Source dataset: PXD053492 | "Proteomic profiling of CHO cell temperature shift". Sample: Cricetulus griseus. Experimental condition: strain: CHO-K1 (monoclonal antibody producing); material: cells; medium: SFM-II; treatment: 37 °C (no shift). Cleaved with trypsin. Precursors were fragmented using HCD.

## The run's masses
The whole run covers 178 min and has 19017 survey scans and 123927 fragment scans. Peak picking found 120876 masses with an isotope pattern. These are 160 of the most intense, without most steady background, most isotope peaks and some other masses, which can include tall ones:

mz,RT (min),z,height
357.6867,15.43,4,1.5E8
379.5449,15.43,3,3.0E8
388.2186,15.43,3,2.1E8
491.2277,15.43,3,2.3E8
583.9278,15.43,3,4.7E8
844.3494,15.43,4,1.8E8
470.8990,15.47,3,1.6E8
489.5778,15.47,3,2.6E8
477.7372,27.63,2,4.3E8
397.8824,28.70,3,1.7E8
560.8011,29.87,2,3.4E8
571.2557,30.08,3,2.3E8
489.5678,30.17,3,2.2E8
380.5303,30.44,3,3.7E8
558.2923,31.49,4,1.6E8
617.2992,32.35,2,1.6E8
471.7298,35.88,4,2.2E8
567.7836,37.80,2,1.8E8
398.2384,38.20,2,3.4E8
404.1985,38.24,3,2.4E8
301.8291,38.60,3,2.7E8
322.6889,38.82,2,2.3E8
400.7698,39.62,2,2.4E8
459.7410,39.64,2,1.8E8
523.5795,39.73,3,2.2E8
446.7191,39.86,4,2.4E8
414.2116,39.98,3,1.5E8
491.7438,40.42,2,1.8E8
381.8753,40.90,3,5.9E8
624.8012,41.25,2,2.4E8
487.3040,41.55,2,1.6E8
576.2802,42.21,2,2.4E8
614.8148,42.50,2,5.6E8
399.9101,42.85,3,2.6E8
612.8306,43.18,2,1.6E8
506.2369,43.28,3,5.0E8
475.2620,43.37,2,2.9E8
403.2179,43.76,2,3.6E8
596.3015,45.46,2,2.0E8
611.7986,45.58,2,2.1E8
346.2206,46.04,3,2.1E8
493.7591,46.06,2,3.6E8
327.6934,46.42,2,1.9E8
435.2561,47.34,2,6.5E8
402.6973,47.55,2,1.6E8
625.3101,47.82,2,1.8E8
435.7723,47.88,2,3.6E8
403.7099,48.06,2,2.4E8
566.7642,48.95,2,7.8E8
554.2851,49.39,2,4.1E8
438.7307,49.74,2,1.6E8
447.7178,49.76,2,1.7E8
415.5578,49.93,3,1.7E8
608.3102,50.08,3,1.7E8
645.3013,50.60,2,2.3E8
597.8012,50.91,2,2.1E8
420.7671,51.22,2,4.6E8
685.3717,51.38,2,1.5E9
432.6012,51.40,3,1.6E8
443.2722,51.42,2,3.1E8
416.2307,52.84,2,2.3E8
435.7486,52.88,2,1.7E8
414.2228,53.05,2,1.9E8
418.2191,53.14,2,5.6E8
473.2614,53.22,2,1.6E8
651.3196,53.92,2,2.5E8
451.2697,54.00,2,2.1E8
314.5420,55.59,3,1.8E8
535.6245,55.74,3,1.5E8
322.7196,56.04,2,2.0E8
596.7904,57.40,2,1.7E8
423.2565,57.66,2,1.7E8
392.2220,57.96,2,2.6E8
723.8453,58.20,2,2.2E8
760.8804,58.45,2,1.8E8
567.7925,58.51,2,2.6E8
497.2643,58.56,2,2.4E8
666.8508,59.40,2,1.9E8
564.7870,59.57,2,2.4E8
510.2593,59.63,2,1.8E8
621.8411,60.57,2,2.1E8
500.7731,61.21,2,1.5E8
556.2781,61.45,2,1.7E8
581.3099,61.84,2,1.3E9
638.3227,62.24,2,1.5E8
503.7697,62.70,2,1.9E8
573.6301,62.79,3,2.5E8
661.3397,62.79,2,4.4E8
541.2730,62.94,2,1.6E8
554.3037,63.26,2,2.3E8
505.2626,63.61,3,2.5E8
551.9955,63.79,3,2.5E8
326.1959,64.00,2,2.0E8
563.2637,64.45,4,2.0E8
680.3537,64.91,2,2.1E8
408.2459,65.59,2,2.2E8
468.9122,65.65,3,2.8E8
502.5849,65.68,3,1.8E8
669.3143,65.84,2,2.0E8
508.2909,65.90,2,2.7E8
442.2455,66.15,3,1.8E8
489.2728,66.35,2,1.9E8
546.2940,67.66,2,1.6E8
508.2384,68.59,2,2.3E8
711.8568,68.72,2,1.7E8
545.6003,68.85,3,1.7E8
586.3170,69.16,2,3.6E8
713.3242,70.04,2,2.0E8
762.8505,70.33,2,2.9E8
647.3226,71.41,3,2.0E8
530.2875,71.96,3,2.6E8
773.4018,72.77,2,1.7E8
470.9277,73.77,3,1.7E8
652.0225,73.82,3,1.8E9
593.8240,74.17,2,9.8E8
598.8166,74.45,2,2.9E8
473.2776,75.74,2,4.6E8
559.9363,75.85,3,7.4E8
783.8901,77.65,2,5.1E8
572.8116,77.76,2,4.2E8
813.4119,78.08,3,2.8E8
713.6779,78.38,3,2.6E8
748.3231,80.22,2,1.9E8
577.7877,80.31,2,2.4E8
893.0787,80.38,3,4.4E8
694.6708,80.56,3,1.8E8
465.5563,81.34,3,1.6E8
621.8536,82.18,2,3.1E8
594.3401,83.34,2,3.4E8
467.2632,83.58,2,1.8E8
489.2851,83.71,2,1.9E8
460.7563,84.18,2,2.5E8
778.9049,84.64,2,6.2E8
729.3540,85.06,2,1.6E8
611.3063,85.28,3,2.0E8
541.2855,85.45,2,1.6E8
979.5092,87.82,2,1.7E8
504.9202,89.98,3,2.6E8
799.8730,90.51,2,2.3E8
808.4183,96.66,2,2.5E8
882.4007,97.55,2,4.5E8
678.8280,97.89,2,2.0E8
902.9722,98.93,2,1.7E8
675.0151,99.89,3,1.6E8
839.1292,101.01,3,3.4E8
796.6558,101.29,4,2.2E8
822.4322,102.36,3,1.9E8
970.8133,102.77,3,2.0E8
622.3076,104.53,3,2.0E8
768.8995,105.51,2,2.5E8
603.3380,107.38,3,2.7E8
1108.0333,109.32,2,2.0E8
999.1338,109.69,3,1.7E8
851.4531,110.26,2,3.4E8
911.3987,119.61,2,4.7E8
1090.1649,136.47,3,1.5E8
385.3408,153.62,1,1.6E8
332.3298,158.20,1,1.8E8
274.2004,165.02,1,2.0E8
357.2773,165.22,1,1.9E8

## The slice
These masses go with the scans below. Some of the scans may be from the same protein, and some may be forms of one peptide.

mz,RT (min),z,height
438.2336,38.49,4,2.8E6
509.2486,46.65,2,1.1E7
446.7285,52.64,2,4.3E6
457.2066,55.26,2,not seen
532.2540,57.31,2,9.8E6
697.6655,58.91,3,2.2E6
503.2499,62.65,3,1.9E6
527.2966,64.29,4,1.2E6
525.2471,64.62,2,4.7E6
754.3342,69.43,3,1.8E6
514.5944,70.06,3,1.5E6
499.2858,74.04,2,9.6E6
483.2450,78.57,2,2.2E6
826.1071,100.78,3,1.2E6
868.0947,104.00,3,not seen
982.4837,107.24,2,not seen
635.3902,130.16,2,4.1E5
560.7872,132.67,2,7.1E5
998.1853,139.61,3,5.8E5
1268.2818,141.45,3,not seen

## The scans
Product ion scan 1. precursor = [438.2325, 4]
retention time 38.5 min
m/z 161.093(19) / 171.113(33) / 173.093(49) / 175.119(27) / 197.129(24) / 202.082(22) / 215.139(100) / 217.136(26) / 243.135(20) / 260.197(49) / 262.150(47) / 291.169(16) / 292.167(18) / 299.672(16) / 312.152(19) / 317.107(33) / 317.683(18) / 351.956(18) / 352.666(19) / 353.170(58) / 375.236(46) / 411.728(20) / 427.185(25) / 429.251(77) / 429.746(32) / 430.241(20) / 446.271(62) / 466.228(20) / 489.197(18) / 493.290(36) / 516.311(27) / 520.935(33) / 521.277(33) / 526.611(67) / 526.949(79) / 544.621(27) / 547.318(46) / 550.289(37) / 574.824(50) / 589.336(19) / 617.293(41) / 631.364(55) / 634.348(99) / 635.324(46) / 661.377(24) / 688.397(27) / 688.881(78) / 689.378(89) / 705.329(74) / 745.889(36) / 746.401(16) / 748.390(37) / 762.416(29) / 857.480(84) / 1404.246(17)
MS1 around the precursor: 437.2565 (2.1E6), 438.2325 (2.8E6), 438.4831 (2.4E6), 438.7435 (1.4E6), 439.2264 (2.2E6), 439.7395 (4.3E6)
Peak assignments: [(689.378, "y12++ iso1"), (857.480, "y8"), (526.949, "y14+++ iso1"), (688.881, "y12++"), (429.251, "y8++"), (526.611, "y14+++"), (631.364, "y11++"), (574.824, "y10++"), (173.093, "b2"), (550.289, "y15+++"), (493.290, "y9++"), (745.889, "y13++"), (317.107, "internal SND"), (489.197, "b5"), (291.169, "y3")]
Matches: {"TASNDLYKPLRAEGSK": "99%"}

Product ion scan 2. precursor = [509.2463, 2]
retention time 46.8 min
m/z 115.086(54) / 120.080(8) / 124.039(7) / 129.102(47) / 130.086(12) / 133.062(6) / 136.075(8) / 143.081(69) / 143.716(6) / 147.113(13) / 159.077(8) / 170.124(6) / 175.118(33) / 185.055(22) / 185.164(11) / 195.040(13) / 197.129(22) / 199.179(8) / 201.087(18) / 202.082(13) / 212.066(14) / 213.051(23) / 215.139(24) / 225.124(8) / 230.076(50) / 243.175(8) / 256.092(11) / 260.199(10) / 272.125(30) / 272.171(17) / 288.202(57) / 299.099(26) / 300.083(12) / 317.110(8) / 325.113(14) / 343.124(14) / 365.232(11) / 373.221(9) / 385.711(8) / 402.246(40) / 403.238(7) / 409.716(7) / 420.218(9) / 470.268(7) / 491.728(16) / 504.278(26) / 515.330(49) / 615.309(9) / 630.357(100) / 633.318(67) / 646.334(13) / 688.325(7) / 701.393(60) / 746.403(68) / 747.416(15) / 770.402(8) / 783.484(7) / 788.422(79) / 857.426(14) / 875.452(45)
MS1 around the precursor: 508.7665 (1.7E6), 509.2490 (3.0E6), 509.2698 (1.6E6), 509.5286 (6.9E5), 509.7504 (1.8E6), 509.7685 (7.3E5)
Peak assignments: [(630.357, "y5"), (788.422, "y7"), (701.393, "y6"), (288.202, "y2"), (230.076, "b2"), (515.330, "y4"), (402.246, "y3"), (175.118, "y1"), (299.099, "b3-H2O"), (213.051, "b2-NH3"), (212.066, "b2-H2O"), (202.082, "a2"), (300.083, "b3-NH3"), (317.110, "b3"), (159.077, "internal SA"), (385.711, "y7-H2O++")]
Matches: {"DNSADINLR": "90%"}
Apparently also in the isolation window: AAELETDIR [z=2] - b2 143.081, b3 272.125, y4 504.278, y5 633.318, y6 746.403

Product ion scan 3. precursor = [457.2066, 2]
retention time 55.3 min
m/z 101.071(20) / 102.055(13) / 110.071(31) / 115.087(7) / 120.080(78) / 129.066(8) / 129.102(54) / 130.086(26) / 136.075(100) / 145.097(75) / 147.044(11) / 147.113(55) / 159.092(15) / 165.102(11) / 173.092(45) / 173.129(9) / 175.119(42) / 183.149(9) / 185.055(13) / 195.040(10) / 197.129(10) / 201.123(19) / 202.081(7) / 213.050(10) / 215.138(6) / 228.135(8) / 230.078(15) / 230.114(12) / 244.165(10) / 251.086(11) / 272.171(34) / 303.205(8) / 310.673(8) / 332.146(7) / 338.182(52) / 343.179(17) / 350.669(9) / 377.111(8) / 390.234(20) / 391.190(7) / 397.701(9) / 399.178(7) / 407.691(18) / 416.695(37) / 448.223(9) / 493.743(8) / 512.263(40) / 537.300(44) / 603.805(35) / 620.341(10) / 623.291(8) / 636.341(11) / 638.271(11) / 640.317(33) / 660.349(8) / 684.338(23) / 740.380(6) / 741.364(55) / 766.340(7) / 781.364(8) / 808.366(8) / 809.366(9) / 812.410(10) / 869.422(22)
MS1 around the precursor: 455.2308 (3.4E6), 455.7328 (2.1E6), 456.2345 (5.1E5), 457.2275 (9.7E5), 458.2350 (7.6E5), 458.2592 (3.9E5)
Peak assignments: [(120.080, "Imm-F"), (147.113, "y1"), (129.102, "y1-H2O"), (537.300, "y5"), (130.086, "y1-NH3"), (684.338, "y6"), (390.234, "y4"), (230.078, "b2"), (620.341, "y6-CH4SO"), (213.050, "b2-NH3"), (303.205, "y3"), (781.364, "y7-NH3"), (377.111, "b3"), (202.081, "a2")]
Matches: {"DNM[+15.9949]FSGVK": "99%"}

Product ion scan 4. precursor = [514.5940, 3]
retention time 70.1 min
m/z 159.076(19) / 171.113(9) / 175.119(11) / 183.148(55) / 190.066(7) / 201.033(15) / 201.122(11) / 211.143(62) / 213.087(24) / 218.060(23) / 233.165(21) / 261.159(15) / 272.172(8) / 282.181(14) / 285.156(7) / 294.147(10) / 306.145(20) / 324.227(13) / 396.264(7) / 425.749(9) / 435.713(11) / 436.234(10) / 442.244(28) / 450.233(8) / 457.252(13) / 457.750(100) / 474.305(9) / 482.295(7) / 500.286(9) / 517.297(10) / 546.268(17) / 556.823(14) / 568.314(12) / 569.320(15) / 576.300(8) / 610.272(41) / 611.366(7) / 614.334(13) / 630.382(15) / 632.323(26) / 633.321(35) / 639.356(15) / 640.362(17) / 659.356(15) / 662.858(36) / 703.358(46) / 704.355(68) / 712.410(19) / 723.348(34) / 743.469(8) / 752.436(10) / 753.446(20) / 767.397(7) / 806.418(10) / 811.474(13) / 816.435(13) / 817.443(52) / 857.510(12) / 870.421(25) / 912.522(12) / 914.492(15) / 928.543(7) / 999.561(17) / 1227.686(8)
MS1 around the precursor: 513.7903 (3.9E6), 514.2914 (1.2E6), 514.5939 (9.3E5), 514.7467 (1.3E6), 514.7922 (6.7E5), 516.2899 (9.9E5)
Peak assignments: [(662.858, "y12++"), (442.244, "y12+++"), (218.060, "b2"), (712.410, "y6"), (999.561, "y9"), (556.823, "y10++"), (614.334, "y11++"), (811.474, "y7"), (912.522, "y8"), (175.119, "y1"), (500.286, "y9++"), (474.305, "y4"), (1227.686, "y11"), (611.366, "y5"), (190.066, "a2")]
Matches: {"GC[+57.0215]PDLSTVTHSIVR": "99%"}
Apparently also in the isolation window: VANIIAEVAK [z=2] - b2 171.113, b3 285.156, y5 517.297, y6 630.382, y7 743.469, y8 857.510, y9 928.543

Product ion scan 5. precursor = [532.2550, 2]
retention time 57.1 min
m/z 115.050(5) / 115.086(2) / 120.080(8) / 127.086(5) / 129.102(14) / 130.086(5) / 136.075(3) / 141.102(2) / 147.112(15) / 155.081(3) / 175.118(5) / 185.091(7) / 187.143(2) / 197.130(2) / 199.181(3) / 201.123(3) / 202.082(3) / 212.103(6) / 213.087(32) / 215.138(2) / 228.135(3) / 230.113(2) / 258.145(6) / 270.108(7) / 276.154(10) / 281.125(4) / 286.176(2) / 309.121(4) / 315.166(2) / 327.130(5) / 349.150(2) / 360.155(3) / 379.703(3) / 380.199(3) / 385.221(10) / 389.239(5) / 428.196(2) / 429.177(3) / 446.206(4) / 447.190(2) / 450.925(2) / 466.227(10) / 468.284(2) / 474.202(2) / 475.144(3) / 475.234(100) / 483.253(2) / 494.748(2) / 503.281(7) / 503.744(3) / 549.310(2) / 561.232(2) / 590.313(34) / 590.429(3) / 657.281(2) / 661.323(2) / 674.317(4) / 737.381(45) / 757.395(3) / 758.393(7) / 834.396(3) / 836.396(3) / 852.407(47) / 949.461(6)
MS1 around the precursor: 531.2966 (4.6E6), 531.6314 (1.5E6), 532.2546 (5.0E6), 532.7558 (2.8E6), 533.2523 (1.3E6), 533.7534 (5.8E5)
Peak assignments: [(475.234, "y8++"), (852.407, "y7"), (737.381, "y6"), (590.313, "y5"), (213.087, "internal PD"), (147.112, "y1"), (129.102, "y1-H2O"), (276.154, "y2"), (466.227, "y8-H2O++"), (120.080, "Imm-F"), (185.091, "internal PD-CO"), (503.281, "y4"), (270.108, "internal GPD"), (949.461, "y8"), (212.103, "b3"), (258.145, "y2-H2O"), (327.130, "b4"), (127.086, "internal GP-CO"), (115.050, "b2"), (130.086, "y1-NH3"), (389.239, "y3"), (446.206, "a5"), (674.317, "internal PDFSNL"), (309.121, "b4-H2O"), (503.744, "y9++"), (228.135, "internal NL"), (360.155, "internal PDF"), (834.396, "y7-H2O"), (155.081, "internal GP"), (202.082, "internal SN"), (315.166, "internal SNL"), (349.150, "internal FSN"), (561.232, "b6"), (474.202, "b5")]
Matches: {"GGPDFSNLEK": "98%"}

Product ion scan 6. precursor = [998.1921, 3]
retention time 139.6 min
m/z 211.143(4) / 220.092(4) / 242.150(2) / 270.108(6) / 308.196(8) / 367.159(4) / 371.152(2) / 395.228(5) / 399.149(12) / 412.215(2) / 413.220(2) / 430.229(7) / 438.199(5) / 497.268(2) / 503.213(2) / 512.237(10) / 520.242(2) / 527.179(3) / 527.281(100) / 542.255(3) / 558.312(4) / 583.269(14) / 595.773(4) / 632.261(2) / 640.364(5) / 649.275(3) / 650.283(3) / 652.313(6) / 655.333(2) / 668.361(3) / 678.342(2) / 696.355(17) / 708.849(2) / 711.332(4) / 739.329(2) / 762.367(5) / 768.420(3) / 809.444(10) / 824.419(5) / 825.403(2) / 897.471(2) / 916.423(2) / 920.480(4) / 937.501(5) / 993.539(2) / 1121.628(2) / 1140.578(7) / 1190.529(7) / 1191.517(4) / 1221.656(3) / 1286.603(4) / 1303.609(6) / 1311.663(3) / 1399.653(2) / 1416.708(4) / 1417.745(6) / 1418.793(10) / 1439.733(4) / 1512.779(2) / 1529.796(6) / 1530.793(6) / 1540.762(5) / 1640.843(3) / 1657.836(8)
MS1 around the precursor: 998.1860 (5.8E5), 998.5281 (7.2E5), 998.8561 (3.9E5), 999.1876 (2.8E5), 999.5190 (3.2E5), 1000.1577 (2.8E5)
Peak assignments: [(527.281, "y6"), (583.269, "internal PGDEIA"), (399.149, "internal PGDE"), (512.237, "internal PGDEI"), (1657.836, "b14"), (308.196, "internal IPP"), (430.229, "y5"), (1190.529, "b10"), (270.108, "internal PGD"), (1530.793, "b13 iso1"), (1303.609, "b11"), (1529.796, "b13"), (395.228, "internal PPIS"), (640.364, "y7"), (762.367, "b6"), (1416.708, "b12"), (1286.603, "b11-NH3"), (220.092, "y3"), (211.143, "internal IP"), (649.275, "b5"), (242.150, "internal QL"), (632.261, "b5-NH3"), (520.242, "b4"), (503.213, "b4-NH3"), (1399.653, "b12-NH3"), (412.215, "y5-H2O")]
Matches: {"QEYVELGDQQLLLQPGDEIAIIPPISGG": "90%"}

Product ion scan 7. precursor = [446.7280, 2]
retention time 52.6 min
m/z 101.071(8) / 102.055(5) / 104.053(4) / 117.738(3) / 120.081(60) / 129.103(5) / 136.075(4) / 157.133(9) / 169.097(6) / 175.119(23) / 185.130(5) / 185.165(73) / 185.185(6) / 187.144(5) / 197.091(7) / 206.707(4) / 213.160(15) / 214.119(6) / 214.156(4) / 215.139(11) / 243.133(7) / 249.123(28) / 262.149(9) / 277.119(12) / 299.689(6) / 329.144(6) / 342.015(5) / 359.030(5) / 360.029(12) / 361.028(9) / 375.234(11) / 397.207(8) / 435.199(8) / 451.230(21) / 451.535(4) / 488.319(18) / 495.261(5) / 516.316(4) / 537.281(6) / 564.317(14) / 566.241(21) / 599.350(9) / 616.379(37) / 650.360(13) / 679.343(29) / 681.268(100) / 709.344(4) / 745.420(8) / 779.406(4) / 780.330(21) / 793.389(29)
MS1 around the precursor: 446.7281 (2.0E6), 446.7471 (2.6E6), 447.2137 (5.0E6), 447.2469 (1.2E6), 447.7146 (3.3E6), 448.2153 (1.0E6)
Peak assignments: [(679.343, "y6"), (793.389, "y7"), (175.119, "y1"), (564.317, "y5"), (262.149, "y2"), (197.091, "b2-NH3"), (214.119, "b2"), (329.144, "b3")]
Matches: {"VNDSKSSR": "98%"}
Apparently also in the isolation window: FEQLISR [z=2] - b2 277.119, y3 375.234, y4 488.319, y5 616.379, y6 745.420

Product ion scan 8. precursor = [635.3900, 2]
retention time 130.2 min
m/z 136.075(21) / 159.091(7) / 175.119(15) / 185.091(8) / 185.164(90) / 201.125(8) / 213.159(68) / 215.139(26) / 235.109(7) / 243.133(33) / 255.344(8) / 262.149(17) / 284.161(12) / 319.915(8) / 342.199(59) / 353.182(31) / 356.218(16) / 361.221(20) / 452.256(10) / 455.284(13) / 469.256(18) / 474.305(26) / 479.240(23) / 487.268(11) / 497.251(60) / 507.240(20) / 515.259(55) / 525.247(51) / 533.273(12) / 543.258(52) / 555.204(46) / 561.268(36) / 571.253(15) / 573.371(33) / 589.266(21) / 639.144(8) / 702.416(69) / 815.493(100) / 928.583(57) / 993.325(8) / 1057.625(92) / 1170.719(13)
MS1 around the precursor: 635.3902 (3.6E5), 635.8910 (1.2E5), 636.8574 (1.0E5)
Peak assignments: [(815.493, "y7"), (1057.625, "y9"), (185.164, "a2"), (702.416, "y6"), (213.159, "b2"), (342.199, "b3"), (928.583, "y8"), (573.371, "y5"), (243.133, "internal LE"), (215.139, "internal LE-CO"), (474.305, "y4"), (361.221, "y3"), (262.149, "y2"), (356.218, "internal LEI"), (175.119, "y1"), (455.284, "b4"), (1170.719, "y10")]
Matches: {"VLEILEVLVSR": "99%"}

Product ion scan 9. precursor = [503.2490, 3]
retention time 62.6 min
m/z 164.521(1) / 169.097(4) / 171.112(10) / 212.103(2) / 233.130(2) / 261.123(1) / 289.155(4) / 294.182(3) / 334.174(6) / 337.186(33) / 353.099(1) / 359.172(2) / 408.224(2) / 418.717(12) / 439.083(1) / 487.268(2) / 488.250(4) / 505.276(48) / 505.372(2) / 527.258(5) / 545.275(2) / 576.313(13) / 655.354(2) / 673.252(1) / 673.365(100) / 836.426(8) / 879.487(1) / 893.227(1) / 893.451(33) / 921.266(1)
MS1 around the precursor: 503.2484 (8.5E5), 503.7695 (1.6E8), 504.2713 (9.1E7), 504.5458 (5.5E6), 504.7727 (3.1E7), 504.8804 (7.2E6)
Peak assignments: -
Matches: no reliable match
A peptide near this m/z would explain some peaks: IGYPAPNFK [z=2] - b2 171.112, y2 294.182, b3 334.174, y3 408.224, y4 505.276, y5 576.313, y6 673.365, y7 836.426, y8 893.451

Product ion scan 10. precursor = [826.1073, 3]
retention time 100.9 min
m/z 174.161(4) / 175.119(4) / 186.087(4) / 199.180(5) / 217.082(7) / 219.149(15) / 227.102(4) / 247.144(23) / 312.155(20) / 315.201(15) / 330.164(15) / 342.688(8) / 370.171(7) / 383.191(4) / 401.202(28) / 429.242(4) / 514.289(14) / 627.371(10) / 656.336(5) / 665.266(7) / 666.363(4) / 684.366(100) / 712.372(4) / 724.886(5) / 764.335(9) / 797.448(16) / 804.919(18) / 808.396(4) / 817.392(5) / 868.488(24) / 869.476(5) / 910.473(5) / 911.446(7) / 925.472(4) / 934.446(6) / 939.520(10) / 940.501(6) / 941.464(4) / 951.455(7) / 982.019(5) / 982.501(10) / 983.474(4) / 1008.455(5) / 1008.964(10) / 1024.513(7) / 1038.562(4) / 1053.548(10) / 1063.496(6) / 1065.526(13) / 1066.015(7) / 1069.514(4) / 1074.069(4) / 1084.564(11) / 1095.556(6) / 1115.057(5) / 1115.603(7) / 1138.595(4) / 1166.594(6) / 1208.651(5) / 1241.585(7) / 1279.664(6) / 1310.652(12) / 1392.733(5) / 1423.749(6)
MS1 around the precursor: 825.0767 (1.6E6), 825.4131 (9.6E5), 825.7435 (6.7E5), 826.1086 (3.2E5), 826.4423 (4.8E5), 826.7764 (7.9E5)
Peak assignments: [(684.366, "y7"), (401.202, "b4"), (868.488, "y9"), (312.155, "b3-H2O"), (804.919, "b15++"), (797.448, "y8"), (330.164, "b3"), (315.201, "y3"), (514.289, "b5"), (1310.652, "b12"), (1084.564, "b10"), (1053.548, "y11"), (939.520, "y10"), (627.371, "b6"), (342.688, "y7++"), (217.082, "b2"), (370.171, "internal PSAN"), (1423.749, "b13"), (1392.733, "y14"), (982.019, "y19++"), (666.363, "y7-H2O"), (1038.562, "y20++"), (186.087, "internal NA"), (712.372, "b13++"), (383.191, "b4-H2O"), (1074.069, "y21++"), (429.242, "y4"), (925.472, "y18++"), (227.102, "internal PE")]
Matches: {"DTIALLCKPEPELNAAIPSANPAK": "99%"}

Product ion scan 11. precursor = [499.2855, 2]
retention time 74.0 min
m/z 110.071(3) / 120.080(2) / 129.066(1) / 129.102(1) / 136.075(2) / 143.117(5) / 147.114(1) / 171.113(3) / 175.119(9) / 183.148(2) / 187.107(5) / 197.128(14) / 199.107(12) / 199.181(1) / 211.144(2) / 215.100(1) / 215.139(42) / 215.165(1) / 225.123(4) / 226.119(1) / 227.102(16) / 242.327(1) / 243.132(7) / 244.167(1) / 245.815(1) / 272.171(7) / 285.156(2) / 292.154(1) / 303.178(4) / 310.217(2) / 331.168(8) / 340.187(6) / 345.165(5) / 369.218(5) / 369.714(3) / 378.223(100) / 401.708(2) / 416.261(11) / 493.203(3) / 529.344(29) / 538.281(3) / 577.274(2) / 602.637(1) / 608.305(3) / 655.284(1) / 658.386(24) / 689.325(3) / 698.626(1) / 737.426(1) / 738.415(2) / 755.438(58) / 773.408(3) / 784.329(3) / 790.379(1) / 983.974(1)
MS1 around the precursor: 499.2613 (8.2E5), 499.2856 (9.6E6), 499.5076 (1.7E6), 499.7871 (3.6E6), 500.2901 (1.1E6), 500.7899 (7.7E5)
Peak assignments: [(378.223, "y6++"), (755.438, "y6"), (215.139, "a2"), (529.344, "y4"), (658.386, "y5"), (227.102, "internal PE"), (199.107, "internal PE-CO"), (416.261, "y3"), (175.119, "y1"), (243.132, "b2"), (340.187, "b3"), (369.218, "y6-H2O++"), (303.178, "y2"), (225.123, "b2-H2O"), (369.714, "y6-NH3++"), (183.148, "internal LP-CO"), (738.415, "y6-NH3"), (211.144, "internal LP"), (737.426, "y6-H2O")]
Matches: {"ELPELLQR": "99%"}

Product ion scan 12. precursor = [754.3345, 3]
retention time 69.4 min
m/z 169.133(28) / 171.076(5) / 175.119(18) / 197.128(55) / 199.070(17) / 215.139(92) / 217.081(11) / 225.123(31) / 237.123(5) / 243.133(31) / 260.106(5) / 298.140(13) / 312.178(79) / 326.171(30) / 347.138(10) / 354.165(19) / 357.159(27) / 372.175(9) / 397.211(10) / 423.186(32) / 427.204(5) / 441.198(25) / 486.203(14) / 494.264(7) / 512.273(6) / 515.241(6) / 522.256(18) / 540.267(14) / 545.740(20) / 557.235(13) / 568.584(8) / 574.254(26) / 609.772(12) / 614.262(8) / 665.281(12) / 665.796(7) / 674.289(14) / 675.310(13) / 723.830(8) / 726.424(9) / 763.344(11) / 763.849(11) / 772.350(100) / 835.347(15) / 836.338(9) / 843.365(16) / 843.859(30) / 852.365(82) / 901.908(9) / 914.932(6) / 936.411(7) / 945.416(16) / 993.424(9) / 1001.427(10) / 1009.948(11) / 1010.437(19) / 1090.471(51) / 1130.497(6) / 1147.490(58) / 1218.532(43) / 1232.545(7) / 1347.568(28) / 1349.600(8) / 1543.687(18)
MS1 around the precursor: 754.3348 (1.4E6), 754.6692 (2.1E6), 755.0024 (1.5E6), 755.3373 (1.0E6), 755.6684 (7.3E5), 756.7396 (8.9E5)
Peak assignments: [(772.350, "y14++"), (215.139, "a2"), (852.365, "y15++"), (312.178, "y2"), (1147.490, "y10"), (197.128, "internal PV"), (1090.471, "y9"), (1218.532, "y11"), (225.123, "b2-H2O"), (243.133, "b2"), (843.859, "y15-NH3++"), (326.171, "internal PVE"), (1347.568, "y12"), (169.133, "internal PV-CO"), (357.159, "internal VC[+57.0215]P"), (574.254, "y10++"), (441.198, "b4-H2O"), (545.740, "y9++"), (354.165, "b3-H2O"), (1543.687, "y14"), (175.119, "y1"), (199.070, "internal ES-H2O"), (843.365, "y15-H2O++"), (945.416, "y17++"), (835.347, "y6"), (674.289, "y12++"), (486.203, "internal C[+57.0215]PVE"), (540.267, "b5-H2O"), (675.310, "y5"), (665.281, "y12-H2O++"), (609.772, "y11++"), (763.849, "y14-H2O++ iso1"), (1009.948, "y18++"), (763.344, "y14-H2O++"), (217.081, "internal ES"), (397.211, "internal PVEA"), (1001.427, "y18-NH3++"), (347.138, "internal SVC[+57.0215]"), (372.175, "b3"), (993.424, "y8"), (901.908, "y16++"), (723.830, "y13++"), (260.106, "internal VC[+57.0215]"), (427.204, "y3")]
Matches: {"ELESVC[+57.0215]PVEAGPGTC[+57.0215]TFDHR": "99%"}

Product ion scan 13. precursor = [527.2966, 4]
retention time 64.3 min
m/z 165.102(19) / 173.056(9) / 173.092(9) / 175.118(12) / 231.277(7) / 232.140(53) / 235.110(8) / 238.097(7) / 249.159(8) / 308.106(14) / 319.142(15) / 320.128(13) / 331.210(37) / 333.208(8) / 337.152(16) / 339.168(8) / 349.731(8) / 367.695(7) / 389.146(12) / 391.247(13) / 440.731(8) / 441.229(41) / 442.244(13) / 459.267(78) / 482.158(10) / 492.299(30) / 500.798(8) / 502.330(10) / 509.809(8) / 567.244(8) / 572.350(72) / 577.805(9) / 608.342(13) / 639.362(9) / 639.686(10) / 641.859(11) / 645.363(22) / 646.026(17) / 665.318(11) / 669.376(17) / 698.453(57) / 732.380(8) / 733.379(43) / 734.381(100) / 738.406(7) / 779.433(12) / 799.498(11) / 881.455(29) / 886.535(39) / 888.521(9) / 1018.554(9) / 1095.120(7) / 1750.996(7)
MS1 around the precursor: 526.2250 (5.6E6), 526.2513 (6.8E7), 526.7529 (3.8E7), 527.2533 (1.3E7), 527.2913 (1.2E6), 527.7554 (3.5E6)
Peak assignments: [(645.363, "y17+++"), (175.118, "y1"), (641.859, "y11++"), (502.330, "y4"), (888.521, "y8"), (577.805, "y10++"), (173.092, "b2"), (738.406, "b14++")]
Matches: {"TALGRPLDKHEGSLETLLR": "90%"}
Apparently also in the isolation window: GDFC[+57.0215]IQVGR [z=2] - b2 173.056, y2 232.140, y3 331.210, y4 459.267, y5 572.350, y6 732.380

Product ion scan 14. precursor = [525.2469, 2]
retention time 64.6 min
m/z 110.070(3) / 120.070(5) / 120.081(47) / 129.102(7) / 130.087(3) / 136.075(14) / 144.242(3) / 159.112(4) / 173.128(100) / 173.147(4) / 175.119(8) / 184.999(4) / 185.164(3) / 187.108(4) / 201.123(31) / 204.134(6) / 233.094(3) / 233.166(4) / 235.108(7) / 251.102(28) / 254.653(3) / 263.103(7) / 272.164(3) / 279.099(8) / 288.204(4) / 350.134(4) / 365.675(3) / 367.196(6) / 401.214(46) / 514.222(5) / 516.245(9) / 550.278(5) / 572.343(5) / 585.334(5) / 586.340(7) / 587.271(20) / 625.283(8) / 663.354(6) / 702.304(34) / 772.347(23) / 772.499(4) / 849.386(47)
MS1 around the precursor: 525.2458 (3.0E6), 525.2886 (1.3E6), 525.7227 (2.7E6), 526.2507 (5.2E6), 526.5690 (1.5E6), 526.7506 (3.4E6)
Peak assignments: [(173.128, "a2"), (120.081, "Imm-F"), (401.214, "y3"), (702.304, "y6"), (201.123, "b2"), (587.271, "y5"), (516.245, "y4"), (175.119, "y1"), (235.108, "internal FD-CO"), (263.103, "internal FD")]
Matches: {"SLFDADPER": "99%"}

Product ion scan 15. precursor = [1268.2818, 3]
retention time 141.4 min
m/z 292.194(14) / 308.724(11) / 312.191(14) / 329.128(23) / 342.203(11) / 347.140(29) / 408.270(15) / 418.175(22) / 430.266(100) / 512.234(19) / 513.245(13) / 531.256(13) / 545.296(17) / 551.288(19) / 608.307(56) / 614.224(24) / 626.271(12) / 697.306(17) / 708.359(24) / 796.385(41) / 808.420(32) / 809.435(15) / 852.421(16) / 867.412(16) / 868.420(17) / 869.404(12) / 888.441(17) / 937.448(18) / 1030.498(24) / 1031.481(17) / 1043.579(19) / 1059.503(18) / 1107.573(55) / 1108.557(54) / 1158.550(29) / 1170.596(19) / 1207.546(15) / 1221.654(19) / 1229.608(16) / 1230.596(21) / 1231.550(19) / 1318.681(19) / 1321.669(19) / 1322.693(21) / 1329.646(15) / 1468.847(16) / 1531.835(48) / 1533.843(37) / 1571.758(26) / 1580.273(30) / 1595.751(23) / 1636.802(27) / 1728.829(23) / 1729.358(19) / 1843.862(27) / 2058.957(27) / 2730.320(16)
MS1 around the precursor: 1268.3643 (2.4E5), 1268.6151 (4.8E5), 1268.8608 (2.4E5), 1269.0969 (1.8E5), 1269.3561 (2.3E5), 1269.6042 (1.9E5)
Peak assignments: [(430.266, "y4"), (1580.273, "y27++"), (347.140, "b3"), (1636.802, "y28++"), (1571.758, "y27-NH3++"), (708.359, "y6"), (1728.829, "y30++"), (329.128, "b3-H2O"), (418.175, "b4"), (1170.596, "y10"), (545.296, "y5"), (513.245, "b5-H2O"), (531.256, "b5"), (342.203, "internal LLN[+0.9840]")]
Matches: {"C[+57.0215]SVALLN[+0.9840]ETESVLSYLDKEDAFFYSLVYDPSVK": "65%", "C[+57.0215]SVALLNETESVLSYLDKEDAFFYSLVYDPSVK via the M+1 peak": "10%", "something unlisted": "25%"}
The 1 Da shift has two readings: isotope or deamidation.

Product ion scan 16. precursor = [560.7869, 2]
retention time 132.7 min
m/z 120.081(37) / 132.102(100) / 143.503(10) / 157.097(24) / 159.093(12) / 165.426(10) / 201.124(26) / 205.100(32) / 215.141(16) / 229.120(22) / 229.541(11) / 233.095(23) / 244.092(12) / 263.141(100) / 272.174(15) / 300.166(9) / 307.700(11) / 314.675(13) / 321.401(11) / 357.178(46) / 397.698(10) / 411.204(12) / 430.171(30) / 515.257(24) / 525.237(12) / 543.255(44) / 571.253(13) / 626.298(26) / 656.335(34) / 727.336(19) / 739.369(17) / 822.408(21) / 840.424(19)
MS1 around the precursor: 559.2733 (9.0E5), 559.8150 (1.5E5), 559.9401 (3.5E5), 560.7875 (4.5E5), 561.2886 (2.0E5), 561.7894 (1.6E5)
Peak assignments: [(132.102, "y1"), (263.141, "y2"), (357.178, "b3"), (543.255, "b4"), (656.335, "b5"), (205.100, "internal TM-CO"), (430.171, "internal DQW"), (201.124, "a2"), (515.257, "a4"), (233.095, "internal TM"), (229.120, "b2"), (840.424, "b7-H2O"), (739.369, "b6-H2O"), (525.237, "b4-H2O"), (159.093, "Imm-W"), (244.092, "internal DQ")]
Matches: {"LDQWLTTML": "99%"}

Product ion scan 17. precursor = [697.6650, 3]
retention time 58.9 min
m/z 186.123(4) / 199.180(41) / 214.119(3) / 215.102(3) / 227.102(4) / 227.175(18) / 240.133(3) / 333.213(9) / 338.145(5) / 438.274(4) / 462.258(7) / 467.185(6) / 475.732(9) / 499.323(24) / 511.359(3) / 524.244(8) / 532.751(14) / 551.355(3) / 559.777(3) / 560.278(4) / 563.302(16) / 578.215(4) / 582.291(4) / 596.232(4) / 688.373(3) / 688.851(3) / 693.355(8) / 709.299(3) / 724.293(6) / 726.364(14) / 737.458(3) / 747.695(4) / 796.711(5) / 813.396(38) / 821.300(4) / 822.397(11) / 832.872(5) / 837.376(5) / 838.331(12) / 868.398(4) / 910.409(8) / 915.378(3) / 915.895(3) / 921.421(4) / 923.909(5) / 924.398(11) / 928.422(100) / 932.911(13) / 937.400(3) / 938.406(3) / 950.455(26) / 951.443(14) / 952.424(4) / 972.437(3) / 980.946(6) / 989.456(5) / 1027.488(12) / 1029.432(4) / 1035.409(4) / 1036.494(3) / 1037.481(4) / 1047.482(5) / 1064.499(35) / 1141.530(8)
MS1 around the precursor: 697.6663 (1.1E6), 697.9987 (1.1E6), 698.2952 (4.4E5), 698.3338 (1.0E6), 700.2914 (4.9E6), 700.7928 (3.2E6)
Peak assignments: [(928.422, "y8"), (199.180, "a2"), (813.396, "y7"), (1064.499, "b9"), (950.455, "b8"), (227.175, "b2"), (563.302, "y5"), (532.751, "b9++"), (726.364, "y6"), (932.911, "y16++"), (1027.488, "y9"), (924.398, "y16-NH3++"), (822.397, "b7"), (333.213, "y3"), (475.732, "b8++"), (524.244, "b9-NH3++"), (1141.530, "y10"), (910.409, "y8-H2O"), (693.355, "b6"), (462.258, "y4"), (980.946, "y17-NH3++"), (467.185, "internal EAHE"), (832.872, "y14++"), (989.456, "y17++"), (923.909, "y16-H2O++"), (338.145, "internal EAH"), (186.123, "internal NV-CO"), (868.398, "y15++"), (582.291, "b10++"), (214.119, "internal NV"), (215.102, "internal VD")]
Matches: {"LLEAHEEQNVDSYTESVK": "99%"}

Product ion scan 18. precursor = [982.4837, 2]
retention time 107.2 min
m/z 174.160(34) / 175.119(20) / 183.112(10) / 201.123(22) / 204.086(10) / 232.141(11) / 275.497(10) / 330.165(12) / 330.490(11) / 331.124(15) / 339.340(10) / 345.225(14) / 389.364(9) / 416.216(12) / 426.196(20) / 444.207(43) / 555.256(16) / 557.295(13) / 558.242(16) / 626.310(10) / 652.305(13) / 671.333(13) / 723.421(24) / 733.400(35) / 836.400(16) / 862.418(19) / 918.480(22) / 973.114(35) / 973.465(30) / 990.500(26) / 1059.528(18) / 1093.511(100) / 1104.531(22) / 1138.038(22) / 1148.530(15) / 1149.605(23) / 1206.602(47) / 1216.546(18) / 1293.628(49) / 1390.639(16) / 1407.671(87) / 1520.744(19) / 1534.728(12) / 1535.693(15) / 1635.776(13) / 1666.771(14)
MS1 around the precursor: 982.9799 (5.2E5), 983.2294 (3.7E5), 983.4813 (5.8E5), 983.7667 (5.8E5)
Peak assignments: [(1093.511, "y10"), (1407.671, "y13"), (1293.628, "y12"), (1206.602, "y11"), (444.207, "b5"), (733.400, "y7"), (990.500, "y9"), (201.123, "b2"), (175.119, "y1"), (426.196, "b5-H2O"), (1520.744, "y14"), (1390.639, "y13-NH3"), (331.124, "internal SGAD"), (345.225, "y3"), (1635.776, "y15"), (671.333, "b7"), (557.295, "b6"), (416.216, "a5"), (183.112, "b2-H2O")]
Matches: {"ISGADINSICQESGMLAVR": "99%"}

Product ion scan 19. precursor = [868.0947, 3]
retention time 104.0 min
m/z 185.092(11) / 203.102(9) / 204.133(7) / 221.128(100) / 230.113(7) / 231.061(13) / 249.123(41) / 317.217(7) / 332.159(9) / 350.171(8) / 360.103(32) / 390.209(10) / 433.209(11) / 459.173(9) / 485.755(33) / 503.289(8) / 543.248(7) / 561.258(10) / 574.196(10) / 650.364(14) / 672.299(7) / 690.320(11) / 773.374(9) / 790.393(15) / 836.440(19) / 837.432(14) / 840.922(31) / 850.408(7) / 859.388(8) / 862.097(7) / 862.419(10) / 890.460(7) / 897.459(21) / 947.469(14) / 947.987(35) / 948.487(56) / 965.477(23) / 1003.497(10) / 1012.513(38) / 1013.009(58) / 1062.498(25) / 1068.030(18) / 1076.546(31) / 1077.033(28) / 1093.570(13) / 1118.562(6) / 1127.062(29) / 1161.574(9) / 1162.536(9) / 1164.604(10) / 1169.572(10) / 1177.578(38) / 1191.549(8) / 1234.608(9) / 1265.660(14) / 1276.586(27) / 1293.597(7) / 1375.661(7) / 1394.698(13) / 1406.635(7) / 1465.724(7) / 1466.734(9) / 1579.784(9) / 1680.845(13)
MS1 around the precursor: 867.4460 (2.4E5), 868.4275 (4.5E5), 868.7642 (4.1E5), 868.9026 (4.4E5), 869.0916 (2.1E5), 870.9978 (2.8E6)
Peak assignments: [(221.128, "a2"), (1013.009, "y18++ iso1"), (948.487, "y17++ iso1"), (249.123, "b2"), (1177.578, "y21++"), (1012.513, "y18++"), (947.987, "y17++"), (840.922, "y15++"), (1076.546, "y19++"), (1127.062, "y20++"), (965.477, "y8"), (897.459, "y16++"), (836.440, "y7"), (1068.030, "y19-NH3++"), (790.393, "y14++"), (947.469, "y8-H2O"), (1265.660, "y11"), (650.364, "y6"), (1394.698, "y12"), (1093.570, "y9"), (1680.845, "y15"), (433.209, "b4-H2O"), (690.320, "b6-H2O"), (185.092, "internal TT-H2O"), (1164.604, "y10"), (390.209, "y4"), (862.419, "p-NH3+++"), (1003.497, "y18-H2O++"), (561.258, "b5-H2O"), (203.102, "internal TT"), (1466.734, "y13 iso1"), (332.159, "b3-H2O"), (1162.536, "b21-NH3++"), (1579.784, "y14"), (503.289, "y5"), (350.171, "b3"), (1191.549, "b11-NH3"), (1465.724, "y13"), (230.113, "internal TQ"), (862.097, "p-H2O+++"), (1118.562, "y20-NH3++")]
Matches: {"TFTTQETITNAETAKEWFLGASR": "99%"}

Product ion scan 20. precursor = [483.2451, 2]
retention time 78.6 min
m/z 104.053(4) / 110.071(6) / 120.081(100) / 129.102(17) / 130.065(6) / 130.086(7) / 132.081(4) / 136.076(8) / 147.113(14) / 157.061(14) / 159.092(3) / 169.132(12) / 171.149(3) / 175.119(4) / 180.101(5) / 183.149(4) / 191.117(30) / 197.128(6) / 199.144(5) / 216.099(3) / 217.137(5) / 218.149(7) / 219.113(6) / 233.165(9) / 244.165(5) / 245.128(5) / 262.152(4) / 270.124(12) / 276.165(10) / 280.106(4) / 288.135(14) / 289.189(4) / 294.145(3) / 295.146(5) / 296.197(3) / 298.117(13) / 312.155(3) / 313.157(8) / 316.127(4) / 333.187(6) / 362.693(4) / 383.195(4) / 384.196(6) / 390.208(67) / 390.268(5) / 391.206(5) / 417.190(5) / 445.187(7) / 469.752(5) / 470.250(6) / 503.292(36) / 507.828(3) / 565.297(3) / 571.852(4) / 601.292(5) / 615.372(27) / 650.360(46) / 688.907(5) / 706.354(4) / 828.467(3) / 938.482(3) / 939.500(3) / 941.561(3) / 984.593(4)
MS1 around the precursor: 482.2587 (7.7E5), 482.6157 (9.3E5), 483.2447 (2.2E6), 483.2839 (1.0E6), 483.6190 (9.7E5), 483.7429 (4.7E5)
Against scan 19, the neutral mass is about 1636.79 Da lighter. Recurring here: that scan's y4, y5 and y6.
Peak assignments: [(120.081, "Imm-F"), (390.208, "y4"), (650.360, "y6"), (503.292, "y5"), (288.135, "a2"), (298.117, "b2-H2O"), (445.187, "b3-H2O"), (333.187, "y3"), (175.119, "y1"), (262.152, "y2"), (316.127, "b2"), (216.099, "internal GAS"), (159.092, "Imm-W")]
Matches: {"EWFLGASR": "99%"}

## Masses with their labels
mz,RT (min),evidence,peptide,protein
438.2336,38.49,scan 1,TASNDLYKPLRAEGSK,Pdcd6ip
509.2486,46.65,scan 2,DNSADINLR,GPI
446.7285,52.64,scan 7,VNDSKSSR,Coagulation factor V (G3HYM2)
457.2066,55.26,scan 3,DNM[+15.9949]FSGVK,GPI
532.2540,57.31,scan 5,GGPDFSNLEK,Nudcd2
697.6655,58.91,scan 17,LLEAHEEQNVDSYTESVK,Napa
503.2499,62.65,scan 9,unknown,-
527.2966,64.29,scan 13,TALGRPLDKHEGSLETLLR,Pdcd6ip
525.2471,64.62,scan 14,SLFDADPER,GPI
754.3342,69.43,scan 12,ELESVC[+57.0215]PVEAGPGTC[+57.0215]TFDHR,Pde12
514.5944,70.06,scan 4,GC[+57.0215]PDLSTVTHSIVR,Hirip3
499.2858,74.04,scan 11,ELPELLQR,Pdcd6ip
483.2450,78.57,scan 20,EWFLGASR,GPI
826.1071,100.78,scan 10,DTIALLCKPEPELNAAIPSANPAK,Pdcd6ip
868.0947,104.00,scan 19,TFTTQETITNAETAKEWFLGASR,GPI
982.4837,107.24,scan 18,ISGADINSICQESGMLAVR,Psmc4
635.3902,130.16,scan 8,VLEILEVLVSR,Rilpl1
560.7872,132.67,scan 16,LDQWLTTML,Napa
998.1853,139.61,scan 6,QEYVELGDQQLLLQPGDEIAIIPPISGG,Mocs2
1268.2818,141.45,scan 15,C[+57.0215]SVALLN[+0.9840]ETESVLSYLDKEDAFFYSLVYDPSVK (uncertain),"a variant or close relative of Mta1, if the peptide is right"

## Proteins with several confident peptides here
- Scans 1, 10, 11 and 13: 4 peptides of Programmed cell death 6-interacting protein (Pdcd6ip, A0A9J7FXQ8). These scans cover residues 52-70, 444-451, 484-499 and 523-546 of its 872 residues.
- Scans 2, 3, 14, 19 and 20: 5 peptides of Glucose-6-phosphate isomerase (GPI, P50309). These scans cover residues 19-36, 82-89 and 212-234 of its 558 residues.
- Scans 16 and 17: 2 peptides of Alpha-soluble NSF attachment protein isoform X2 (Napa, A0A8C2LIB4). These scans cover residues 247-264 and 272-280 of its 295 residues.